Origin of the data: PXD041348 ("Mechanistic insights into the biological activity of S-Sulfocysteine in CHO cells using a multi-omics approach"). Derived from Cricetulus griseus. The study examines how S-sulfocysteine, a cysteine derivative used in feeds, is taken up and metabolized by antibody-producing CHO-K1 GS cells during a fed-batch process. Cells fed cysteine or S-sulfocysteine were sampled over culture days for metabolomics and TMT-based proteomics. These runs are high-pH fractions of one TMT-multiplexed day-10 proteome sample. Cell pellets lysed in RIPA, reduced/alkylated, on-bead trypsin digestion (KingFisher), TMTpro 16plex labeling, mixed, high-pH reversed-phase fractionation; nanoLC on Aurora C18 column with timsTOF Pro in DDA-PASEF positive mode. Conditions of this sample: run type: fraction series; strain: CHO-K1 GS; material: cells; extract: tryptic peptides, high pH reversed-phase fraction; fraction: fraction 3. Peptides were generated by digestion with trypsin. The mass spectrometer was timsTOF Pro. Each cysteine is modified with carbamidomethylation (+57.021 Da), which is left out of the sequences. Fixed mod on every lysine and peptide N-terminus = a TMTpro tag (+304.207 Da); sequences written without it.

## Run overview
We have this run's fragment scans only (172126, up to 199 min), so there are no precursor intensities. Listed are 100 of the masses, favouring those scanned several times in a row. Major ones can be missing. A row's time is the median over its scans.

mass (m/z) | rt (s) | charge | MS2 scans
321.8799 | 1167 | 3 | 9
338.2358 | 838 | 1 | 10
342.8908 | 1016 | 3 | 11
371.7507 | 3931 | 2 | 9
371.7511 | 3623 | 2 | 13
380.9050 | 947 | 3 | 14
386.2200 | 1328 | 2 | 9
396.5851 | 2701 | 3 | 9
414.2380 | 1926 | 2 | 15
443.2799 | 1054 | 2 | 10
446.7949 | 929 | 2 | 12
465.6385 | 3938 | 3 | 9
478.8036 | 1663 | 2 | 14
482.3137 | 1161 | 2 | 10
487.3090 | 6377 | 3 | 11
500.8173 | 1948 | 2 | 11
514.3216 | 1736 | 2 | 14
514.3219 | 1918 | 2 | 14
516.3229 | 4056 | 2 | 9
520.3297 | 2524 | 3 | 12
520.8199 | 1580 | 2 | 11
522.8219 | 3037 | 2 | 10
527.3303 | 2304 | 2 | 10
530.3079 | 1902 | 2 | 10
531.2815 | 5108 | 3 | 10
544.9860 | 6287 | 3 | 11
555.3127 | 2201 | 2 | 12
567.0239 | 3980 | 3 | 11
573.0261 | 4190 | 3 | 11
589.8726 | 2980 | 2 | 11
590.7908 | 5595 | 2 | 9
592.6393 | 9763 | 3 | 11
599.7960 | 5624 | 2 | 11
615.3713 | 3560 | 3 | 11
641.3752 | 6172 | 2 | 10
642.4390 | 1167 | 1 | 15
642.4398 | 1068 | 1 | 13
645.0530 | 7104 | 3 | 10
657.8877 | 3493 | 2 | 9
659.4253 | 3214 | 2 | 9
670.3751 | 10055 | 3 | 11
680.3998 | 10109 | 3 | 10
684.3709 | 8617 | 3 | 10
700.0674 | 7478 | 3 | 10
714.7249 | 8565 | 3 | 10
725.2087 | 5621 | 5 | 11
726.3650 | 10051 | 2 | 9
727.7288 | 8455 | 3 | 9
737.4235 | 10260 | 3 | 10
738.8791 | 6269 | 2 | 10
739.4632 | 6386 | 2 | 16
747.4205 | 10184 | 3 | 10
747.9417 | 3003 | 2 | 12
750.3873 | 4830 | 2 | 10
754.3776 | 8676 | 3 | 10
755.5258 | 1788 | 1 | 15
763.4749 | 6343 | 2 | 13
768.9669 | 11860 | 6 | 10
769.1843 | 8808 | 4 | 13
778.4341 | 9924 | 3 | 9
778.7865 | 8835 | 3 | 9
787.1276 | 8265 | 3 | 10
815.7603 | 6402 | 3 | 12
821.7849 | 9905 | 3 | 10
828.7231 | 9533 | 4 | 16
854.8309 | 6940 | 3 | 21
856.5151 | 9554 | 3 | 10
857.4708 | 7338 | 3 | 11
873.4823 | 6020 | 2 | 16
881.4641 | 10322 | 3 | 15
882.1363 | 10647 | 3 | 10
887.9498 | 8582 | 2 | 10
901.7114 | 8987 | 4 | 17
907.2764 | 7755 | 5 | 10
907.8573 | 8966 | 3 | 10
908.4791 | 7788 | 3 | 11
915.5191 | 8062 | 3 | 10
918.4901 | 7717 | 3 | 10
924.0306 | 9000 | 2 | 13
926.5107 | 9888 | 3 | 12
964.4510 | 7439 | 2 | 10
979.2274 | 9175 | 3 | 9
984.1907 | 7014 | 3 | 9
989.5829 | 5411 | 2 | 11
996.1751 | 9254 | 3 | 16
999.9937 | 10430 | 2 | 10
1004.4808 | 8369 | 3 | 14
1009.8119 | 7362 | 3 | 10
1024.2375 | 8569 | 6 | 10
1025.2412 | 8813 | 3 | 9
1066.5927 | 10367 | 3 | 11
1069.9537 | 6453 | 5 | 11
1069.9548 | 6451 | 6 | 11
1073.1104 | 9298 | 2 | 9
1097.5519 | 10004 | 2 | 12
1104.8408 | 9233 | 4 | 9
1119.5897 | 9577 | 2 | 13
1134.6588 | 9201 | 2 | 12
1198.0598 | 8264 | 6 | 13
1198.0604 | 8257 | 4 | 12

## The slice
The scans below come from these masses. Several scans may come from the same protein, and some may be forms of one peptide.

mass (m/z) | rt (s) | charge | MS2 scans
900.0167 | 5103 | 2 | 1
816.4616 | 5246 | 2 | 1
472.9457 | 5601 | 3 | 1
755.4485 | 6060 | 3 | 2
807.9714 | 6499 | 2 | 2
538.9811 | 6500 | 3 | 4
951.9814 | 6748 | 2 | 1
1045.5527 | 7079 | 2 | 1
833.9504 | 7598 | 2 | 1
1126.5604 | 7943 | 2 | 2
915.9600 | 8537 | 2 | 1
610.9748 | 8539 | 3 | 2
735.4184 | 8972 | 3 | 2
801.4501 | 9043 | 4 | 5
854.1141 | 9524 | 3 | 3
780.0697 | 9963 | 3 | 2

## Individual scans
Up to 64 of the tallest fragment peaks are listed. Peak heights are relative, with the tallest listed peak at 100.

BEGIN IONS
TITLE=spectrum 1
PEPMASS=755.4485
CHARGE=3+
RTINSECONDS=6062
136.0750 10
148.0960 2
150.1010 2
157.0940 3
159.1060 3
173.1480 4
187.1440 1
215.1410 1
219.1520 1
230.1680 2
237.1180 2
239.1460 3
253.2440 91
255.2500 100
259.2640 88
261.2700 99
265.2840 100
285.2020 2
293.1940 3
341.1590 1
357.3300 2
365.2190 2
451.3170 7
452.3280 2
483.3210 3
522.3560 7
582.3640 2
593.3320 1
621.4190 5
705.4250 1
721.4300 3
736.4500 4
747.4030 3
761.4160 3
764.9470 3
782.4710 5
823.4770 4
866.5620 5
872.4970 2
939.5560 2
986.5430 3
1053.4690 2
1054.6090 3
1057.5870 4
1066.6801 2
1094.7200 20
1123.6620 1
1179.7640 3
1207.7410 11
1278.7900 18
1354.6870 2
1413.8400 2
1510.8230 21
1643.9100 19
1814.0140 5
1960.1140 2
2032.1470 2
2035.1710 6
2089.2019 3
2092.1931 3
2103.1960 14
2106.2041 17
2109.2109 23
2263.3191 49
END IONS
Sequence: KEVEIAYSDVAK [near certain]
From: Chloride intracellular channel protein (Clic4, A0A8C2M8T3)
Peaks accounted for: 1643.9100 (b(9)+), 1278.7900 (b(6)+), 1207.7410 (b(5)+), 136.0750 (immonium Y), 451.3170 (y(1)+), 522.3560 (y(2)+), 866.5620 (b(2)+), 621.4190 (y(3)+), 1814.0140 (b(11)+), 823.4770 (y(5)+), 736.4500 (y(4)+), 1057.5870 (y(7)+), 986.5430 (y(6)+), 721.4300 (b(7)++), 1179.7640 (a(5)+), 764.9470 (b(8)++), 483.3210 (b(3)++)

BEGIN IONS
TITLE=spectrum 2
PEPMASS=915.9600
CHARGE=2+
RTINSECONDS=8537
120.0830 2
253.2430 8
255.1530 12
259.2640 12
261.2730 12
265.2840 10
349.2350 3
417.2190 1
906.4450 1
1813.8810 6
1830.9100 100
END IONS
Sequence: MFLNDFLNDQNR [toss-up]
From: Hydroxymethylglutaryl-CoA synthase, cytoplasmic (HMGCS1, P13704), if the peptide is right
Peaks accounted for: 1830.9100 (parent+), 120.0830 (immonium F), 417.2190 (y(3)+), 906.4450 (y(7)+)

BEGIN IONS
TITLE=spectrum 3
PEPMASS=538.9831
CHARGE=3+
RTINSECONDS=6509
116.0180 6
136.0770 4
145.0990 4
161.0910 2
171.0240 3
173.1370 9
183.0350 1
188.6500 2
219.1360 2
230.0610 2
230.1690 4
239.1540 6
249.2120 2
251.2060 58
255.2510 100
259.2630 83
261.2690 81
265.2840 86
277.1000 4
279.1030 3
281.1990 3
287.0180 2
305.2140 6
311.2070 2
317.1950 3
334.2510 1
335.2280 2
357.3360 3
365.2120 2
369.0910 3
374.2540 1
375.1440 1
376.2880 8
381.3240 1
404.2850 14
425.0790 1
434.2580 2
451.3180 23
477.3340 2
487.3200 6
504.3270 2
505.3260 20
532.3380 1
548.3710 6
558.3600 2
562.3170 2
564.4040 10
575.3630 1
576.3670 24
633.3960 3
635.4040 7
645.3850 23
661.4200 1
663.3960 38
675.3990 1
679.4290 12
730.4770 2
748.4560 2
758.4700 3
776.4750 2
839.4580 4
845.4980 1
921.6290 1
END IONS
Sequence: VTASLCDLK [near certain]
From: Hydroxymethylglutaryl-CoA synthase, cytoplasmic (HMGCS1, P13704)
Peaks accounted for: 663.3960 (b(4)+), 576.3670 (b(3)+), 451.3180 (y(1)+), 645.3850 (b(4)-H2O+), 505.3260 (b(2)+), 404.2850 (b(1)+), 679.4290 (y(3)+), 564.4040 (y(2)+), 376.2880 (a(1)+), 635.4040 (a(4)+), 487.3200 (b(2)-H2O+), 548.3710 (a(3)+), 305.2140 (cleaved tag), 839.4580 (y(4)+), 758.4700 (b(5)-H2O+), 477.3340 (a(2)+), 558.3600 (b(3)-H2O+), 776.4750 (b(5)+), 661.4200 (y(3)-H2O+)

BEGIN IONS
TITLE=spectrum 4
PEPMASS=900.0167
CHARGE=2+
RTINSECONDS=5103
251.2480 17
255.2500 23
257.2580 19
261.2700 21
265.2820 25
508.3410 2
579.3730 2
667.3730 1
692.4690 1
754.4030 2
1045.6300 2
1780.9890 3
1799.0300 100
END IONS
Sequence: AQYSPQQLAGK [very likely]
From: Hydroxymethylglutaryl-CoA synthase, cytoplasmic (HMGCS1, P13704)
Peaks accounted for: 1799.0300 (parent+), 754.4030 (b(4)+), 508.3410 (y(2)+), 1045.6300 (y(7)+), 579.3730 (y(3)+), 667.3730 (b(3)+)

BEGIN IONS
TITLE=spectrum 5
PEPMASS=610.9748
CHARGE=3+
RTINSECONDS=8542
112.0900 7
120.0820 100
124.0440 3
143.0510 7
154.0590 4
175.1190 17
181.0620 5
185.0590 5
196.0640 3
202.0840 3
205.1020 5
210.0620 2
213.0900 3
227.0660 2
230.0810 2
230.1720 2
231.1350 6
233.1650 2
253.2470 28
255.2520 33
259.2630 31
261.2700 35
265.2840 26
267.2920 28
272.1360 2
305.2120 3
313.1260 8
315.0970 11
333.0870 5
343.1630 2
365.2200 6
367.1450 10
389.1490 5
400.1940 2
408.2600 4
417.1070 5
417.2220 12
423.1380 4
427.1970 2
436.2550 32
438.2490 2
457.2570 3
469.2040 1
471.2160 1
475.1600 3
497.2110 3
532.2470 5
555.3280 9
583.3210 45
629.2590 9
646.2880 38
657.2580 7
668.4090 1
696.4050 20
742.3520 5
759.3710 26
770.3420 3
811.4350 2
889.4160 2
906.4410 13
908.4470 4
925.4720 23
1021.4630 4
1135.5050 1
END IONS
Sequence: MFLNDFLNDQNR [near certain]
From: Hydroxymethylglutaryl-CoA synthase, cytoplasmic (HMGCS1, P13704)
Peaks accounted for: 120.0820 (immonium F), 583.3210 (b(2)+), 646.2880 (y(5)+), 436.2550 (b(1)+), 759.3710 (y(6)+), 925.4720 (b(5)+), 696.4050 (b(3)+), 175.1190 (y(1)+), 906.4410 (y(7)+), 417.2220 (y(3)+), 629.2590 (y(5)-NH3+), 555.3280 (a(2)+), 532.2470 (y(4)+), 742.3520 (y(6)-NH3+), 1021.4630 (y(8)+), 908.4470 (b(5)-NH3+), 408.2600 (a(1)+), 305.2120 (cleaved tag), 889.4160 (y(7)-NH3+), 343.1630 (int(LND)), 400.1940 (y(3)-NH3+), 272.1360 (y(2)-NH3+), 668.4090 (a(3)+), 471.2160 (int(LNDQ)), 1135.5050 (y(9)+)

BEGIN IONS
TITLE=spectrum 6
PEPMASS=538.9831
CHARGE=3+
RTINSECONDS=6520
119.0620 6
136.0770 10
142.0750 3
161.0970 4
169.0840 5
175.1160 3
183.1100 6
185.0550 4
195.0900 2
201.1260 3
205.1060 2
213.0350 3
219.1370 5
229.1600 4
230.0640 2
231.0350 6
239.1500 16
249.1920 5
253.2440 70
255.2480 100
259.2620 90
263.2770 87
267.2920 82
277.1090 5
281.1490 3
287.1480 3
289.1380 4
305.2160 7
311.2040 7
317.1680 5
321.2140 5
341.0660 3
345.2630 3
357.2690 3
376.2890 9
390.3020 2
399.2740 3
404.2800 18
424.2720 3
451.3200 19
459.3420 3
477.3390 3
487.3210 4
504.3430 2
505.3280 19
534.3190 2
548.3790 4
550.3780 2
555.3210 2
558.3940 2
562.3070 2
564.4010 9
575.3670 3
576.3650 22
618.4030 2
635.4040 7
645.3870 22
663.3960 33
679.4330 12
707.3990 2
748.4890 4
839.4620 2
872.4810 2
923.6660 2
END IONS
Same precursor as scan 3 and at about the same time. The peaks in common include that scan's b(1)+, b(2)+, b(3)+, b(4)+, y(1)+, y(2)+, y(3)+ and y(4)+.
Sequence: VTASLCDLK [near certain]
From: Hydroxymethylglutaryl-CoA synthase, cytoplasmic (HMGCS1, P13704)
Peaks accounted for: 663.3960 (b(4)+), 645.3870 (b(4)-H2O+), 576.3650 (b(3)+), 451.3200 (y(1)+), 505.3280 (b(2)+), 404.2800 (b(1)+), 679.4330 (y(3)+), 376.2890 (a(1)+), 564.4010 (y(2)+), 635.4040 (a(4)+), 487.3210 (b(2)-H2O+), 477.3390 (a(2)+), 839.4620 (y(4)+)

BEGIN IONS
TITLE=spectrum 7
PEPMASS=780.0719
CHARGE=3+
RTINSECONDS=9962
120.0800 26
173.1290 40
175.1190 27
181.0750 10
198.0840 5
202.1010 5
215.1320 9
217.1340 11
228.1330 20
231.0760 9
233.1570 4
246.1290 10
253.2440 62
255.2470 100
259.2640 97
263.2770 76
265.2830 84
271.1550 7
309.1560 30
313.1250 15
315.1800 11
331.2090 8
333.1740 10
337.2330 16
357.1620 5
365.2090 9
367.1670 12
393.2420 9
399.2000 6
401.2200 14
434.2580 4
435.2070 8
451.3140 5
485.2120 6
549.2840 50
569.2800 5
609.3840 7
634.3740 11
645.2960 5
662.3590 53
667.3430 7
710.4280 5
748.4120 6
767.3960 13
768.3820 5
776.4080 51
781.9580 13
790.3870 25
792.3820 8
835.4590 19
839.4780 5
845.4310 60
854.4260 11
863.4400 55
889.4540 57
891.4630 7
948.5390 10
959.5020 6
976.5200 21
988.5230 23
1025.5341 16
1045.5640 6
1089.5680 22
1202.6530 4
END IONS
Sequence: EDINSLCLTVVQNLMER [near certain]
From: Hydroxymethylglutaryl-CoA synthase, cytoplasmic (HMGCS1, P13704)
Peaks accounted for: 845.4310 (b(5)-H2O+), 889.4540 (y(7)+), 863.4400 (b(5)+), 662.3590 (b(3)+), 776.4080 (b(4)+), 549.2840 (b(2)+), 175.1190 (y(1)+), 790.3870 (y(6)+), 988.5230 (y(8)+), 1089.5680 (y(9)+), 976.5200 (b(6)+), 634.3740 (a(3)+), 959.5020 (b(6)-NH3+), 748.4120 (a(4)+), 645.2960 (y(5)-NH3+), 1202.6530 (y(10)+), 434.2580 (b(1)+)

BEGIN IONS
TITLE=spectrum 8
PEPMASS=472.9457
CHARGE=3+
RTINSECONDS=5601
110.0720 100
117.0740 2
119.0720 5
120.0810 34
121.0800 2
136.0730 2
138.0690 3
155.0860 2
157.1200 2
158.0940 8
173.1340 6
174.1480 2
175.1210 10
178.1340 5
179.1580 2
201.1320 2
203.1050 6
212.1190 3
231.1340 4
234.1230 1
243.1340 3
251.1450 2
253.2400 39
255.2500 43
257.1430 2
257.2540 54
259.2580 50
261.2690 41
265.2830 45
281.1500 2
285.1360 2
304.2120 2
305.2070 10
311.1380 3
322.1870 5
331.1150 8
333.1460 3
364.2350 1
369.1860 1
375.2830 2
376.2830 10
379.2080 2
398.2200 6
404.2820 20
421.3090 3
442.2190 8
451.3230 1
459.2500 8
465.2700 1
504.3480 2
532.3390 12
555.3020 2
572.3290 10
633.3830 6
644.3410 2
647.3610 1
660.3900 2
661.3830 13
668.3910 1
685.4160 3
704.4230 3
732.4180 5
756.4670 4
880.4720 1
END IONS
Sequence: VQEAIIHFR [near certain]
From: Anaphase-promoting complex subunit 7 (H671_4g11508, A0A061I5E3)
Peaks accounted for: 110.0720 (immonium H), 120.0810 (immonium F), 404.2820 (b(1)+), 661.3830 (b(3)+), 532.3390 (b(2)+), 175.1210 (y(1)+), 572.3290 (y(4)+), 376.2830 (a(1)+), 158.0940 (y(1)-NH3+), 442.2190 (y(3)-NH3+), 459.2500 (y(3)+), 398.2200 (int(IHF)), 633.3830 (a(3)+), 732.4180 (b(4)+), 322.1870 (y(2)+), 685.4160 (y(5)+), 704.4230 (a(4)+), 555.3020 (y(4)-NH3+), 504.3480 (a(2)+), 668.3910 (y(5)-NH3+), 364.2350 (int(IIH))

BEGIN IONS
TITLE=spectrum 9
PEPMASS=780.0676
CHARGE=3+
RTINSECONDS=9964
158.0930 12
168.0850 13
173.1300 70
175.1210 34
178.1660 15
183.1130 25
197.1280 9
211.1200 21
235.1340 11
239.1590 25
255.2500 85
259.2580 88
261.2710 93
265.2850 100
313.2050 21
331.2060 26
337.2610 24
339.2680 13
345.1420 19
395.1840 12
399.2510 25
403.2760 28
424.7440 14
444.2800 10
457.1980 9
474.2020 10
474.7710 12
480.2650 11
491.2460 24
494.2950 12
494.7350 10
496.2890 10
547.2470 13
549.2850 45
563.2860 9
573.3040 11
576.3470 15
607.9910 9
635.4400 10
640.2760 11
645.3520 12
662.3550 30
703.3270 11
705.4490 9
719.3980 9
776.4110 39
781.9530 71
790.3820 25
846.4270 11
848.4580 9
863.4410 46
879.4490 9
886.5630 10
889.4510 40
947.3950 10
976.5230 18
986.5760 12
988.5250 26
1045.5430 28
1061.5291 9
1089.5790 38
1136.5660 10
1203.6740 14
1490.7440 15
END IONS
Same precursor as scan 7 and at about the same time. Shared peaks include that scan's b(4)+, b(5)+, b(6)+, y(1)+, y(6)+, y(7)+, y(8)+ and y(9)+.
Sequence: EDINSLCLTVVQNLMER [very likely]
From: Hydroxymethylglutaryl-CoA synthase, cytoplasmic (HMGCS1, P13704)
Peaks accounted for: 863.4410 (b(5)+), 549.2850 (b(2)+), 889.4510 (y(7)+), 776.4110 (b(4)+), 1089.5790 (y(9)+), 175.1210 (y(1)+), 662.3550 (b(3)+), 988.5250 (y(8)+), 790.3820 (y(6)+), 976.5230 (b(6)+), 158.0930 (y(1)-NH3+), 846.4270 (b(5)-NH3+), 1136.5660 (b(7)+)

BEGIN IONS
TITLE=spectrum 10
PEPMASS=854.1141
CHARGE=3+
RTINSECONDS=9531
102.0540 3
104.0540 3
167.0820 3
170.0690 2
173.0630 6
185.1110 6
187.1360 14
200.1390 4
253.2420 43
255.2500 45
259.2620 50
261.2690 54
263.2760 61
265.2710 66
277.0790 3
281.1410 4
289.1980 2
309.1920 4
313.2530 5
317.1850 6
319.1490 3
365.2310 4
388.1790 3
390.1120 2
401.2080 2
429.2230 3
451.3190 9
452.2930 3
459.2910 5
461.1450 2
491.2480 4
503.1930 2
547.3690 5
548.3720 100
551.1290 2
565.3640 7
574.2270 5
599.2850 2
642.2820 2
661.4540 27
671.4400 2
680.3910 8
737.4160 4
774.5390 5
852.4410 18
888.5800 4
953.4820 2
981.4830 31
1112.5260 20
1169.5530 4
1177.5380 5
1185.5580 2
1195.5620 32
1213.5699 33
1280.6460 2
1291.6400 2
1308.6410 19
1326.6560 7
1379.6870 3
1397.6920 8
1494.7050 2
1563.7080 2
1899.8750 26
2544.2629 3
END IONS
Sequence: FLDGDEMTLADCNLLPK [near certain]
From: Chloride intracellular channel protein (Clic4, A0A8C2M8T3)
Peaks accounted for: 548.3720 (y(2)+), 1213.5699 (b(8)+), 1195.5620 (b(8)-H2O+), 981.4830 (b(6)+), 661.4540 (y(3)+), 1899.8750 (b(14)+), 1112.5260 (b(7)+), 1308.6410 (b(9)-H2O+), 852.4410 (b(5)+), 451.3190 (y(1)+), 1397.6920 (b(10)+), 680.3910 (b(3)+), 1326.6560 (b(9)+), 565.3640 (b(2)+), 774.5390 (y(4)+), 737.4160 (b(4)+), 888.5800 (y(5)+), 104.0540 (immonium M), 1379.6870 (b(10)-H2O+), 102.0540 (immonium E), 1494.7050 (b(11)-H2O+), 503.1930 (int(DCNL)), 461.1450 (int(ADCN)), 953.4820 (a(6)+)

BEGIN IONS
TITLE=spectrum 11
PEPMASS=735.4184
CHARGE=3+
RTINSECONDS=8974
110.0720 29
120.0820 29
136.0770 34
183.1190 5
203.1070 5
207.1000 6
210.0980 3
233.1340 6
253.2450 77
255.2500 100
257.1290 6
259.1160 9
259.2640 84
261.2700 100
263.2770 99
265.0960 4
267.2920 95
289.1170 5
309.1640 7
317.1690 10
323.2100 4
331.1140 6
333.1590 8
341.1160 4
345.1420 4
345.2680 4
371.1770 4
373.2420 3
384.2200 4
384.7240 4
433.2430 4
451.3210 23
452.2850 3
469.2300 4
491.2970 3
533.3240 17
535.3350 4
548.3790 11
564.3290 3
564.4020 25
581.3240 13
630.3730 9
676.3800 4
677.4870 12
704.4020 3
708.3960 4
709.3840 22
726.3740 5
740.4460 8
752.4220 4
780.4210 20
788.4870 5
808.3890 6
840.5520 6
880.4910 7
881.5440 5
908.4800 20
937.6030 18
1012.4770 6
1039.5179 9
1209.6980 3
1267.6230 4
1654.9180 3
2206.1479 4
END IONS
Sequence: FEQAQMLDPYLIK [near certain]
From: Anaphase-promoting complex subunit 7 (H671_4g11508, A0A061I5E3)
Peaks accounted for: 136.0770 (immonium Y), 120.0820 (immonium F), 564.4020 (y(2)+), 451.3210 (y(1)+), 709.3840 (b(3)+), 908.4800 (b(5)+), 780.4210 (b(4)+), 937.6030 (y(5)+), 581.3240 (b(2)+), 677.4870 (y(3)+), 1039.5179 (b(6)+), 840.5520 (y(4)+), 752.4220 (a(4)+), 1267.6230 (b(8)+), 452.2850 (b(1)+), 704.4020 (y(9)-NH3++)

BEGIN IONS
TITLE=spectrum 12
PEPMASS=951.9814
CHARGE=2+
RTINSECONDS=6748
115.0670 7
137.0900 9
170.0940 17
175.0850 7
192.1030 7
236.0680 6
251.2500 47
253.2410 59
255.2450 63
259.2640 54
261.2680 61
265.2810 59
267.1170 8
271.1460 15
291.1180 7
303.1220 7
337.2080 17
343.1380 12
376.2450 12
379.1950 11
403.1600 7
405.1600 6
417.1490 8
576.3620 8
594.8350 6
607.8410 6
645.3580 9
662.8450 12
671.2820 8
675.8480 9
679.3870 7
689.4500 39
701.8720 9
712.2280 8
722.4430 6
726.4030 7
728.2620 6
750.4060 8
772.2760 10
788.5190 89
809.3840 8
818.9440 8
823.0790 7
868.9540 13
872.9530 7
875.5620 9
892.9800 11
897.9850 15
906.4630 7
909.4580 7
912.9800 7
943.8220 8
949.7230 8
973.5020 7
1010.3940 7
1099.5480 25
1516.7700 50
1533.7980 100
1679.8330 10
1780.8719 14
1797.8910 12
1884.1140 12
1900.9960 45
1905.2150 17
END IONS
Sequence: ASLLVSNQNGNMYTS [near certain]
From: Hydroxymethylglutaryl-CoA synthase, cytoplasmic (HMGCS1, P13704)
Peaks accounted for: 1533.7980 (b(12)+), 788.5190 (b(5)+), 1516.7700 (b(12)-NH3+), 689.4500 (b(4)+), 1780.8719 (b(14)-NH3+), 376.2450 (b(1)+), 1797.8910 (b(14)+), 1679.8330 (b(13)-NH3+), 875.5620 (b(6)+), 576.3620 (b(3)+), 1010.3940 (y(9)-H2O+)

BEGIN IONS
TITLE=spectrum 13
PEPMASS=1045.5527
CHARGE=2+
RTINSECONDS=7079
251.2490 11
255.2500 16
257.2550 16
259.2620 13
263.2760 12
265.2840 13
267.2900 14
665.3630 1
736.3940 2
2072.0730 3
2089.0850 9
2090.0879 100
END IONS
Sequence: TCVAPDVFAENMK [toss-up]
From: Hydroxymethylglutaryl-CoA synthase, cytoplasmic (HMGCS1, P13704), if the peptide is right
Peaks accounted for: 2090.0879 (parent+), 736.3940 (b(4)+), 665.3630 (b(3)+)

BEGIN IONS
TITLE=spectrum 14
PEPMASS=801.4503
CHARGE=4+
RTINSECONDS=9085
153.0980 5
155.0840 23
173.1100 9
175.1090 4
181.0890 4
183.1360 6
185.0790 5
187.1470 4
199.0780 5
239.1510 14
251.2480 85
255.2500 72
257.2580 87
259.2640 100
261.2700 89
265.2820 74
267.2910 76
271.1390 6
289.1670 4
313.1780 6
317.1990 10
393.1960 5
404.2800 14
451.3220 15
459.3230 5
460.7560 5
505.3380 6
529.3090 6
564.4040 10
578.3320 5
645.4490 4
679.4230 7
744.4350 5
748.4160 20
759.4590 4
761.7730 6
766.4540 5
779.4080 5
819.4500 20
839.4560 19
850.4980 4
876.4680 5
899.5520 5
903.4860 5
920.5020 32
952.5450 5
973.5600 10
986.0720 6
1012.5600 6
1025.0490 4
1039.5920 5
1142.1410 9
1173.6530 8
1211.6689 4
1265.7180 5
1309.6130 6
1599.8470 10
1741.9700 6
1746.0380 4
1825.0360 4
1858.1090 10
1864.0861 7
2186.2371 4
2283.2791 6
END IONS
Relative to scan 3, the neutral mass is about 1587.84 Da heavier. The peaks in common include that scan's b(1)+, b(2)+, y(1)+, y(2)+, y(3)+ and y(4)+.
Sequence: VTQDATPGSALDKVTASLCDLK [near certain]
From: Hydroxymethylglutaryl-CoA synthase, cytoplasmic (HMGCS1, P13704)
Peaks accounted for: 920.5020 (b(6)+), 748.4160 (b(4)+), 819.4500 (b(5)+), 839.4560 (y(4)+), 451.3220 (y(1)+), 404.2800 (b(1)+), 564.4040 (y(2)+), 1142.1410 (y(16)++), 1173.6530 (b(18)-H2O++), 679.4230 (y(3)+), 505.3380 (b(2)+), 761.7730 (y(16)+++), 986.0720 (y(12)++), 2283.2791 (y(16)+), 903.4860 (b(6)-NH3+), 1039.5920 (y(6)+), 952.5450 (y(5)+), 2186.2371 (y(15)+), 1211.6689 (y(8)+)

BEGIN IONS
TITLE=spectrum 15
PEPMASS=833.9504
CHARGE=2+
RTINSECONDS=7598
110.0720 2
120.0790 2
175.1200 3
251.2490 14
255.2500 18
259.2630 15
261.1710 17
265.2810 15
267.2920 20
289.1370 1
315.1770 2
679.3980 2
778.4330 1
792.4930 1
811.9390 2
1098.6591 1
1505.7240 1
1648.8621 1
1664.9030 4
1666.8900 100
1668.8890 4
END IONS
Sequence: CLTVVQNLMER [toss-up]
From: Hydroxymethylglutaryl-CoA synthase, cytoplasmic (HMGCS1, P13704), if the peptide is right
Peaks accounted for: 1666.8900 (parent+), 175.1200 (y(1)+), 778.4330 (b(4)+)

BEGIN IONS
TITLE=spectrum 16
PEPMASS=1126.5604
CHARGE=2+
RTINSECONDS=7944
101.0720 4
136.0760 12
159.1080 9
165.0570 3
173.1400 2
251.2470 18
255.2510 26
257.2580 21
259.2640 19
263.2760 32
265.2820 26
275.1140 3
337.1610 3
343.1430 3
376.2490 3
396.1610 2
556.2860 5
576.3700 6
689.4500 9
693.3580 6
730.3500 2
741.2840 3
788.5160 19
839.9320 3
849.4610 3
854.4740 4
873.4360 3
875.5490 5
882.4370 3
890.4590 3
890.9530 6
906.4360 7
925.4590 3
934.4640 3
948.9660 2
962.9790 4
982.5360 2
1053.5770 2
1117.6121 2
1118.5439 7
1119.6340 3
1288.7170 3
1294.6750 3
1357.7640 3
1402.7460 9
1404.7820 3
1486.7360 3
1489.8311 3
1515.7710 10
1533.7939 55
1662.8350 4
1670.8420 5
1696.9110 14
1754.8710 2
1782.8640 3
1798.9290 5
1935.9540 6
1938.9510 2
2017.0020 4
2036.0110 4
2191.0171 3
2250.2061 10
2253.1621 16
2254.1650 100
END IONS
Against scan 12, the neutral mass is about 349.16 Da heavier. Shared peaks include scan 12's b(1)+, b(3)+, b(4)+, b(5)+, b(6)+ and b(12)+.
Sequence: ASLLVSNQNGNMYTSSVY [very likely]
From: Hydroxymethylglutaryl-CoA synthase, cytoplasmic (HMGCS1, P13704)
Peaks accounted for: 1533.7939 (b(12)+), 788.5160 (b(5)+), 136.0760 (immonium Y), 1515.7710 (b(12)-H2O+), 1402.7460 (b(11)+), 689.4500 (b(4)+), 576.3700 (b(3)+), 875.5490 (b(6)+), 101.0720 (immonium Q), 376.2490 (b(1)+), 1288.7170 (b(10)+)

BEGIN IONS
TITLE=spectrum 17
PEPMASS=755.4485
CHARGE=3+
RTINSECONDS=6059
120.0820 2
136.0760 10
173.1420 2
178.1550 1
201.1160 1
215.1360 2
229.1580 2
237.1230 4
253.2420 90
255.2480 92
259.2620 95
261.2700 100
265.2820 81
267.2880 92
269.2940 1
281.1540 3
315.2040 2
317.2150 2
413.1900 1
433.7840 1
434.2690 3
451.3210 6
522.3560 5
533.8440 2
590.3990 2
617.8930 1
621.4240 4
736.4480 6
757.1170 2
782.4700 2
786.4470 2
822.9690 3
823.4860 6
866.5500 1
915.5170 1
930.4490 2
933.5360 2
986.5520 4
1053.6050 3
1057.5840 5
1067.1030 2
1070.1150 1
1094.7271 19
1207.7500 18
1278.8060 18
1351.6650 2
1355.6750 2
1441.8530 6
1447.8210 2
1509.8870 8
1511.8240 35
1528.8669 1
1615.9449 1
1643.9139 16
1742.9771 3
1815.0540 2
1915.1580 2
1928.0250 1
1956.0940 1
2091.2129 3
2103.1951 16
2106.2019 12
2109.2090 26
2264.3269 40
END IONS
The same precursor as scan 1 and at about the same time. Shared peaks include that scan's b(9)+, y(1)+, y(2)+, y(3)+, y(4)+, y(5)+, y(6)+ and y(7)+.
Sequence: KEVEIAYSDVAK [very likely]
From: Chloride intracellular channel protein (Clic4, A0A8C2M8T3)
Peaks accounted for: 2264.3269 (parent+), 1278.8060 (b(6)+), 1207.7500 (b(5)+), 1643.9139 (b(9)+), 136.0760 (immonium Y), 1441.8530 (b(7)+), 823.4860 (y(5)+), 451.3210 (y(1)+), 736.4480 (y(4)+), 522.3560 (y(2)+), 1057.5840 (y(7)+), 986.5520 (y(6)+), 621.4240 (y(3)+), 1742.9771 (b(10)+), 1528.8669 (b(8)+), 866.5500 (b(2)+), 433.7840 (b(2)++)

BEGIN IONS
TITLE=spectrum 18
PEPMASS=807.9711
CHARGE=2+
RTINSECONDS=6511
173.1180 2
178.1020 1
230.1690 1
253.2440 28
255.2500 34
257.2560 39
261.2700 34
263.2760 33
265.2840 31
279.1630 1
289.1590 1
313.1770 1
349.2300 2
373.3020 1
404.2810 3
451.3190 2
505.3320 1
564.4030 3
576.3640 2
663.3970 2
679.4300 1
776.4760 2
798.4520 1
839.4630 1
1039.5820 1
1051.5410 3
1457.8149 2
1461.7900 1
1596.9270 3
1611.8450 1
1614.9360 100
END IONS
Same neutral mass as scan 3, at another charge and at about the same time. Recurring here: that scan's b(2)+, b(3)+, b(4)+, b(5)+, y(1)+, y(2)+, y(3)+ and y(4)+.
Sequence: VTASLCDLK [very likely]
From: Hydroxymethylglutaryl-CoA synthase, cytoplasmic (HMGCS1, P13704)
Peaks accounted for: 1614.9360 (parent+), 404.2810 (b(1)+), 1051.5410 (b(7)+), 564.4030 (y(2)+), 576.3640 (b(3)+), 451.3190 (y(1)+), 776.4760 (b(5)+), 663.3970 (b(4)+), 839.4630 (y(4)+), 1039.5820 (y(6)+), 679.4300 (y(3)+), 505.3320 (b(2)+)

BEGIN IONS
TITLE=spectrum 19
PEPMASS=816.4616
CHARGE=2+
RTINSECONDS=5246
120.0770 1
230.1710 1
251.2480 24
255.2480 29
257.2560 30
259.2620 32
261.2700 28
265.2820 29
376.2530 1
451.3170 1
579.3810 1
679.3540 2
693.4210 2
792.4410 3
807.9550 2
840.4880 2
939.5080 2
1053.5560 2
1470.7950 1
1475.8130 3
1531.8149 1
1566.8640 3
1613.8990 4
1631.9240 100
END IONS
Sequence: ASSELFNQK [very likely]
From: Hydroxymethylglutaryl-CoA synthase, cytoplasmic (HMGCS1, P13704)
Peaks accounted for: 1631.9240 (parent+), 792.4410 (b(5)+), 807.9550 (parent-NH3++), 679.3540 (b(4)+), 840.4880 (y(4)+), 939.5080 (b(6)+), 693.4210 (y(3)+), 1053.5560 (b(7)+), 579.3810 (y(2)+), 376.2530 (b(1)+), 451.3170 (y(1)+)

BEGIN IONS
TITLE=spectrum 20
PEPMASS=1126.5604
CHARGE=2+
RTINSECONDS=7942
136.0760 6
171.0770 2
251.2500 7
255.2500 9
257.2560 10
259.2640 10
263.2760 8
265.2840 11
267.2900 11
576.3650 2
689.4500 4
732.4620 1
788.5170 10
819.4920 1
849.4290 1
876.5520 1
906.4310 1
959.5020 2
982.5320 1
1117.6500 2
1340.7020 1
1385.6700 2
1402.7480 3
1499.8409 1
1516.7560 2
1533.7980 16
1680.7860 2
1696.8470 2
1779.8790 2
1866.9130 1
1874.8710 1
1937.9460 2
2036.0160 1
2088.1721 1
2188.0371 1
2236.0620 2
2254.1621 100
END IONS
The same precursor as scan 16 and at about the same time. Recurring here: scan 16's b(3)+, b(4)+, b(5)+, b(11)+ and b(12)+.
Sequence: ASLLVSNQNGNMYTSSVY [very likely]
From: Hydroxymethylglutaryl-CoA synthase, cytoplasmic (HMGCS1, P13704)
Peaks accounted for: 1533.7980 (b(12)+), 788.5170 (b(5)+), 136.0760 (immonium Y), 689.4500 (b(4)+), 1402.7480 (b(11)+), 1696.8470 (b(13)+), 576.3650 (b(3)+), 1779.8790 (b(14)-H2O+), 1516.7560 (b(12)-NH3+), 1117.6500 (b(8)+), 1866.9130 (b(15)-H2O+)

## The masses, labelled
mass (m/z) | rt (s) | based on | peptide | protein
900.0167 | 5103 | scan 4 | AQYSPQQLAGK | HMGCS1
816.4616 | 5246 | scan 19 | ASSELFNQK | HMGCS1
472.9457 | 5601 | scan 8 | VQEAIIHFR | Anaphase-promoting complex subunit 7 (A0A061I5E3)
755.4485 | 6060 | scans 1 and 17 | KEVEIAYSDVAK | Clic4
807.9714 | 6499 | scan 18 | VTASLCDLK | HMGCS1
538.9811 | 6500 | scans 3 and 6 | VTASLCDLK | HMGCS1
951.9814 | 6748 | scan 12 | ASLLVSNQNGNMYTS | HMGCS1
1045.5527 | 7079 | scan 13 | TCVAPDVFAENMK (uncertain) | HMGCS1, if the peptide is right
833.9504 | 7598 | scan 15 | CLTVVQNLMER (uncertain) | HMGCS1, if the peptide is right
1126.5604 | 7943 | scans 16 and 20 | ASLLVSNQNGNMYTSSVY | HMGCS1
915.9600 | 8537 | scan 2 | MFLNDFLNDQNR (uncertain) | HMGCS1, if the peptide is right
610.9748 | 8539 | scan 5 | MFLNDFLNDQNR | HMGCS1
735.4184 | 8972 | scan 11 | FEQAQMLDPYLIK | Anaphase-promoting complex subunit 7 (A0A061I5E3)
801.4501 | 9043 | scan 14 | VTQDATPGSALDKVTASLCDLK | HMGCS1
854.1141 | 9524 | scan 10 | FLDGDEMTLADCNLLPK | Clic4
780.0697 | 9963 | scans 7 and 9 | EDINSLCLTVVQNLMER | HMGCS1

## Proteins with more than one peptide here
- Scans 1, 10 and 17: 2 peptides of Chloride intracellular channel protein (Clic4, A0A8C2M8T3). These scans cover residues 178-194 and 238-249 of its 253 residues.
- Scans 3, 4, 5, 6, 7, 9, 12, 14, 16, 18, 19 and 20: 8 peptides of Hydroxymethylglutaryl-CoA synthase, cytoplasmic (HMGCS1, P13704). These scans cover residues 63-79, 278-289, 322-330, 333-350, 358-368 and 388-409 of its 520 residues. Scans 2, 13 and 15 may belong here too.
- Scans 8 and 11: 2 peptides of Anaphase-promoting complex subunit 7 (H671_4g11508, A0A061I5E3). These scans cover residues 329-341 and 424-432 of its 634 residues.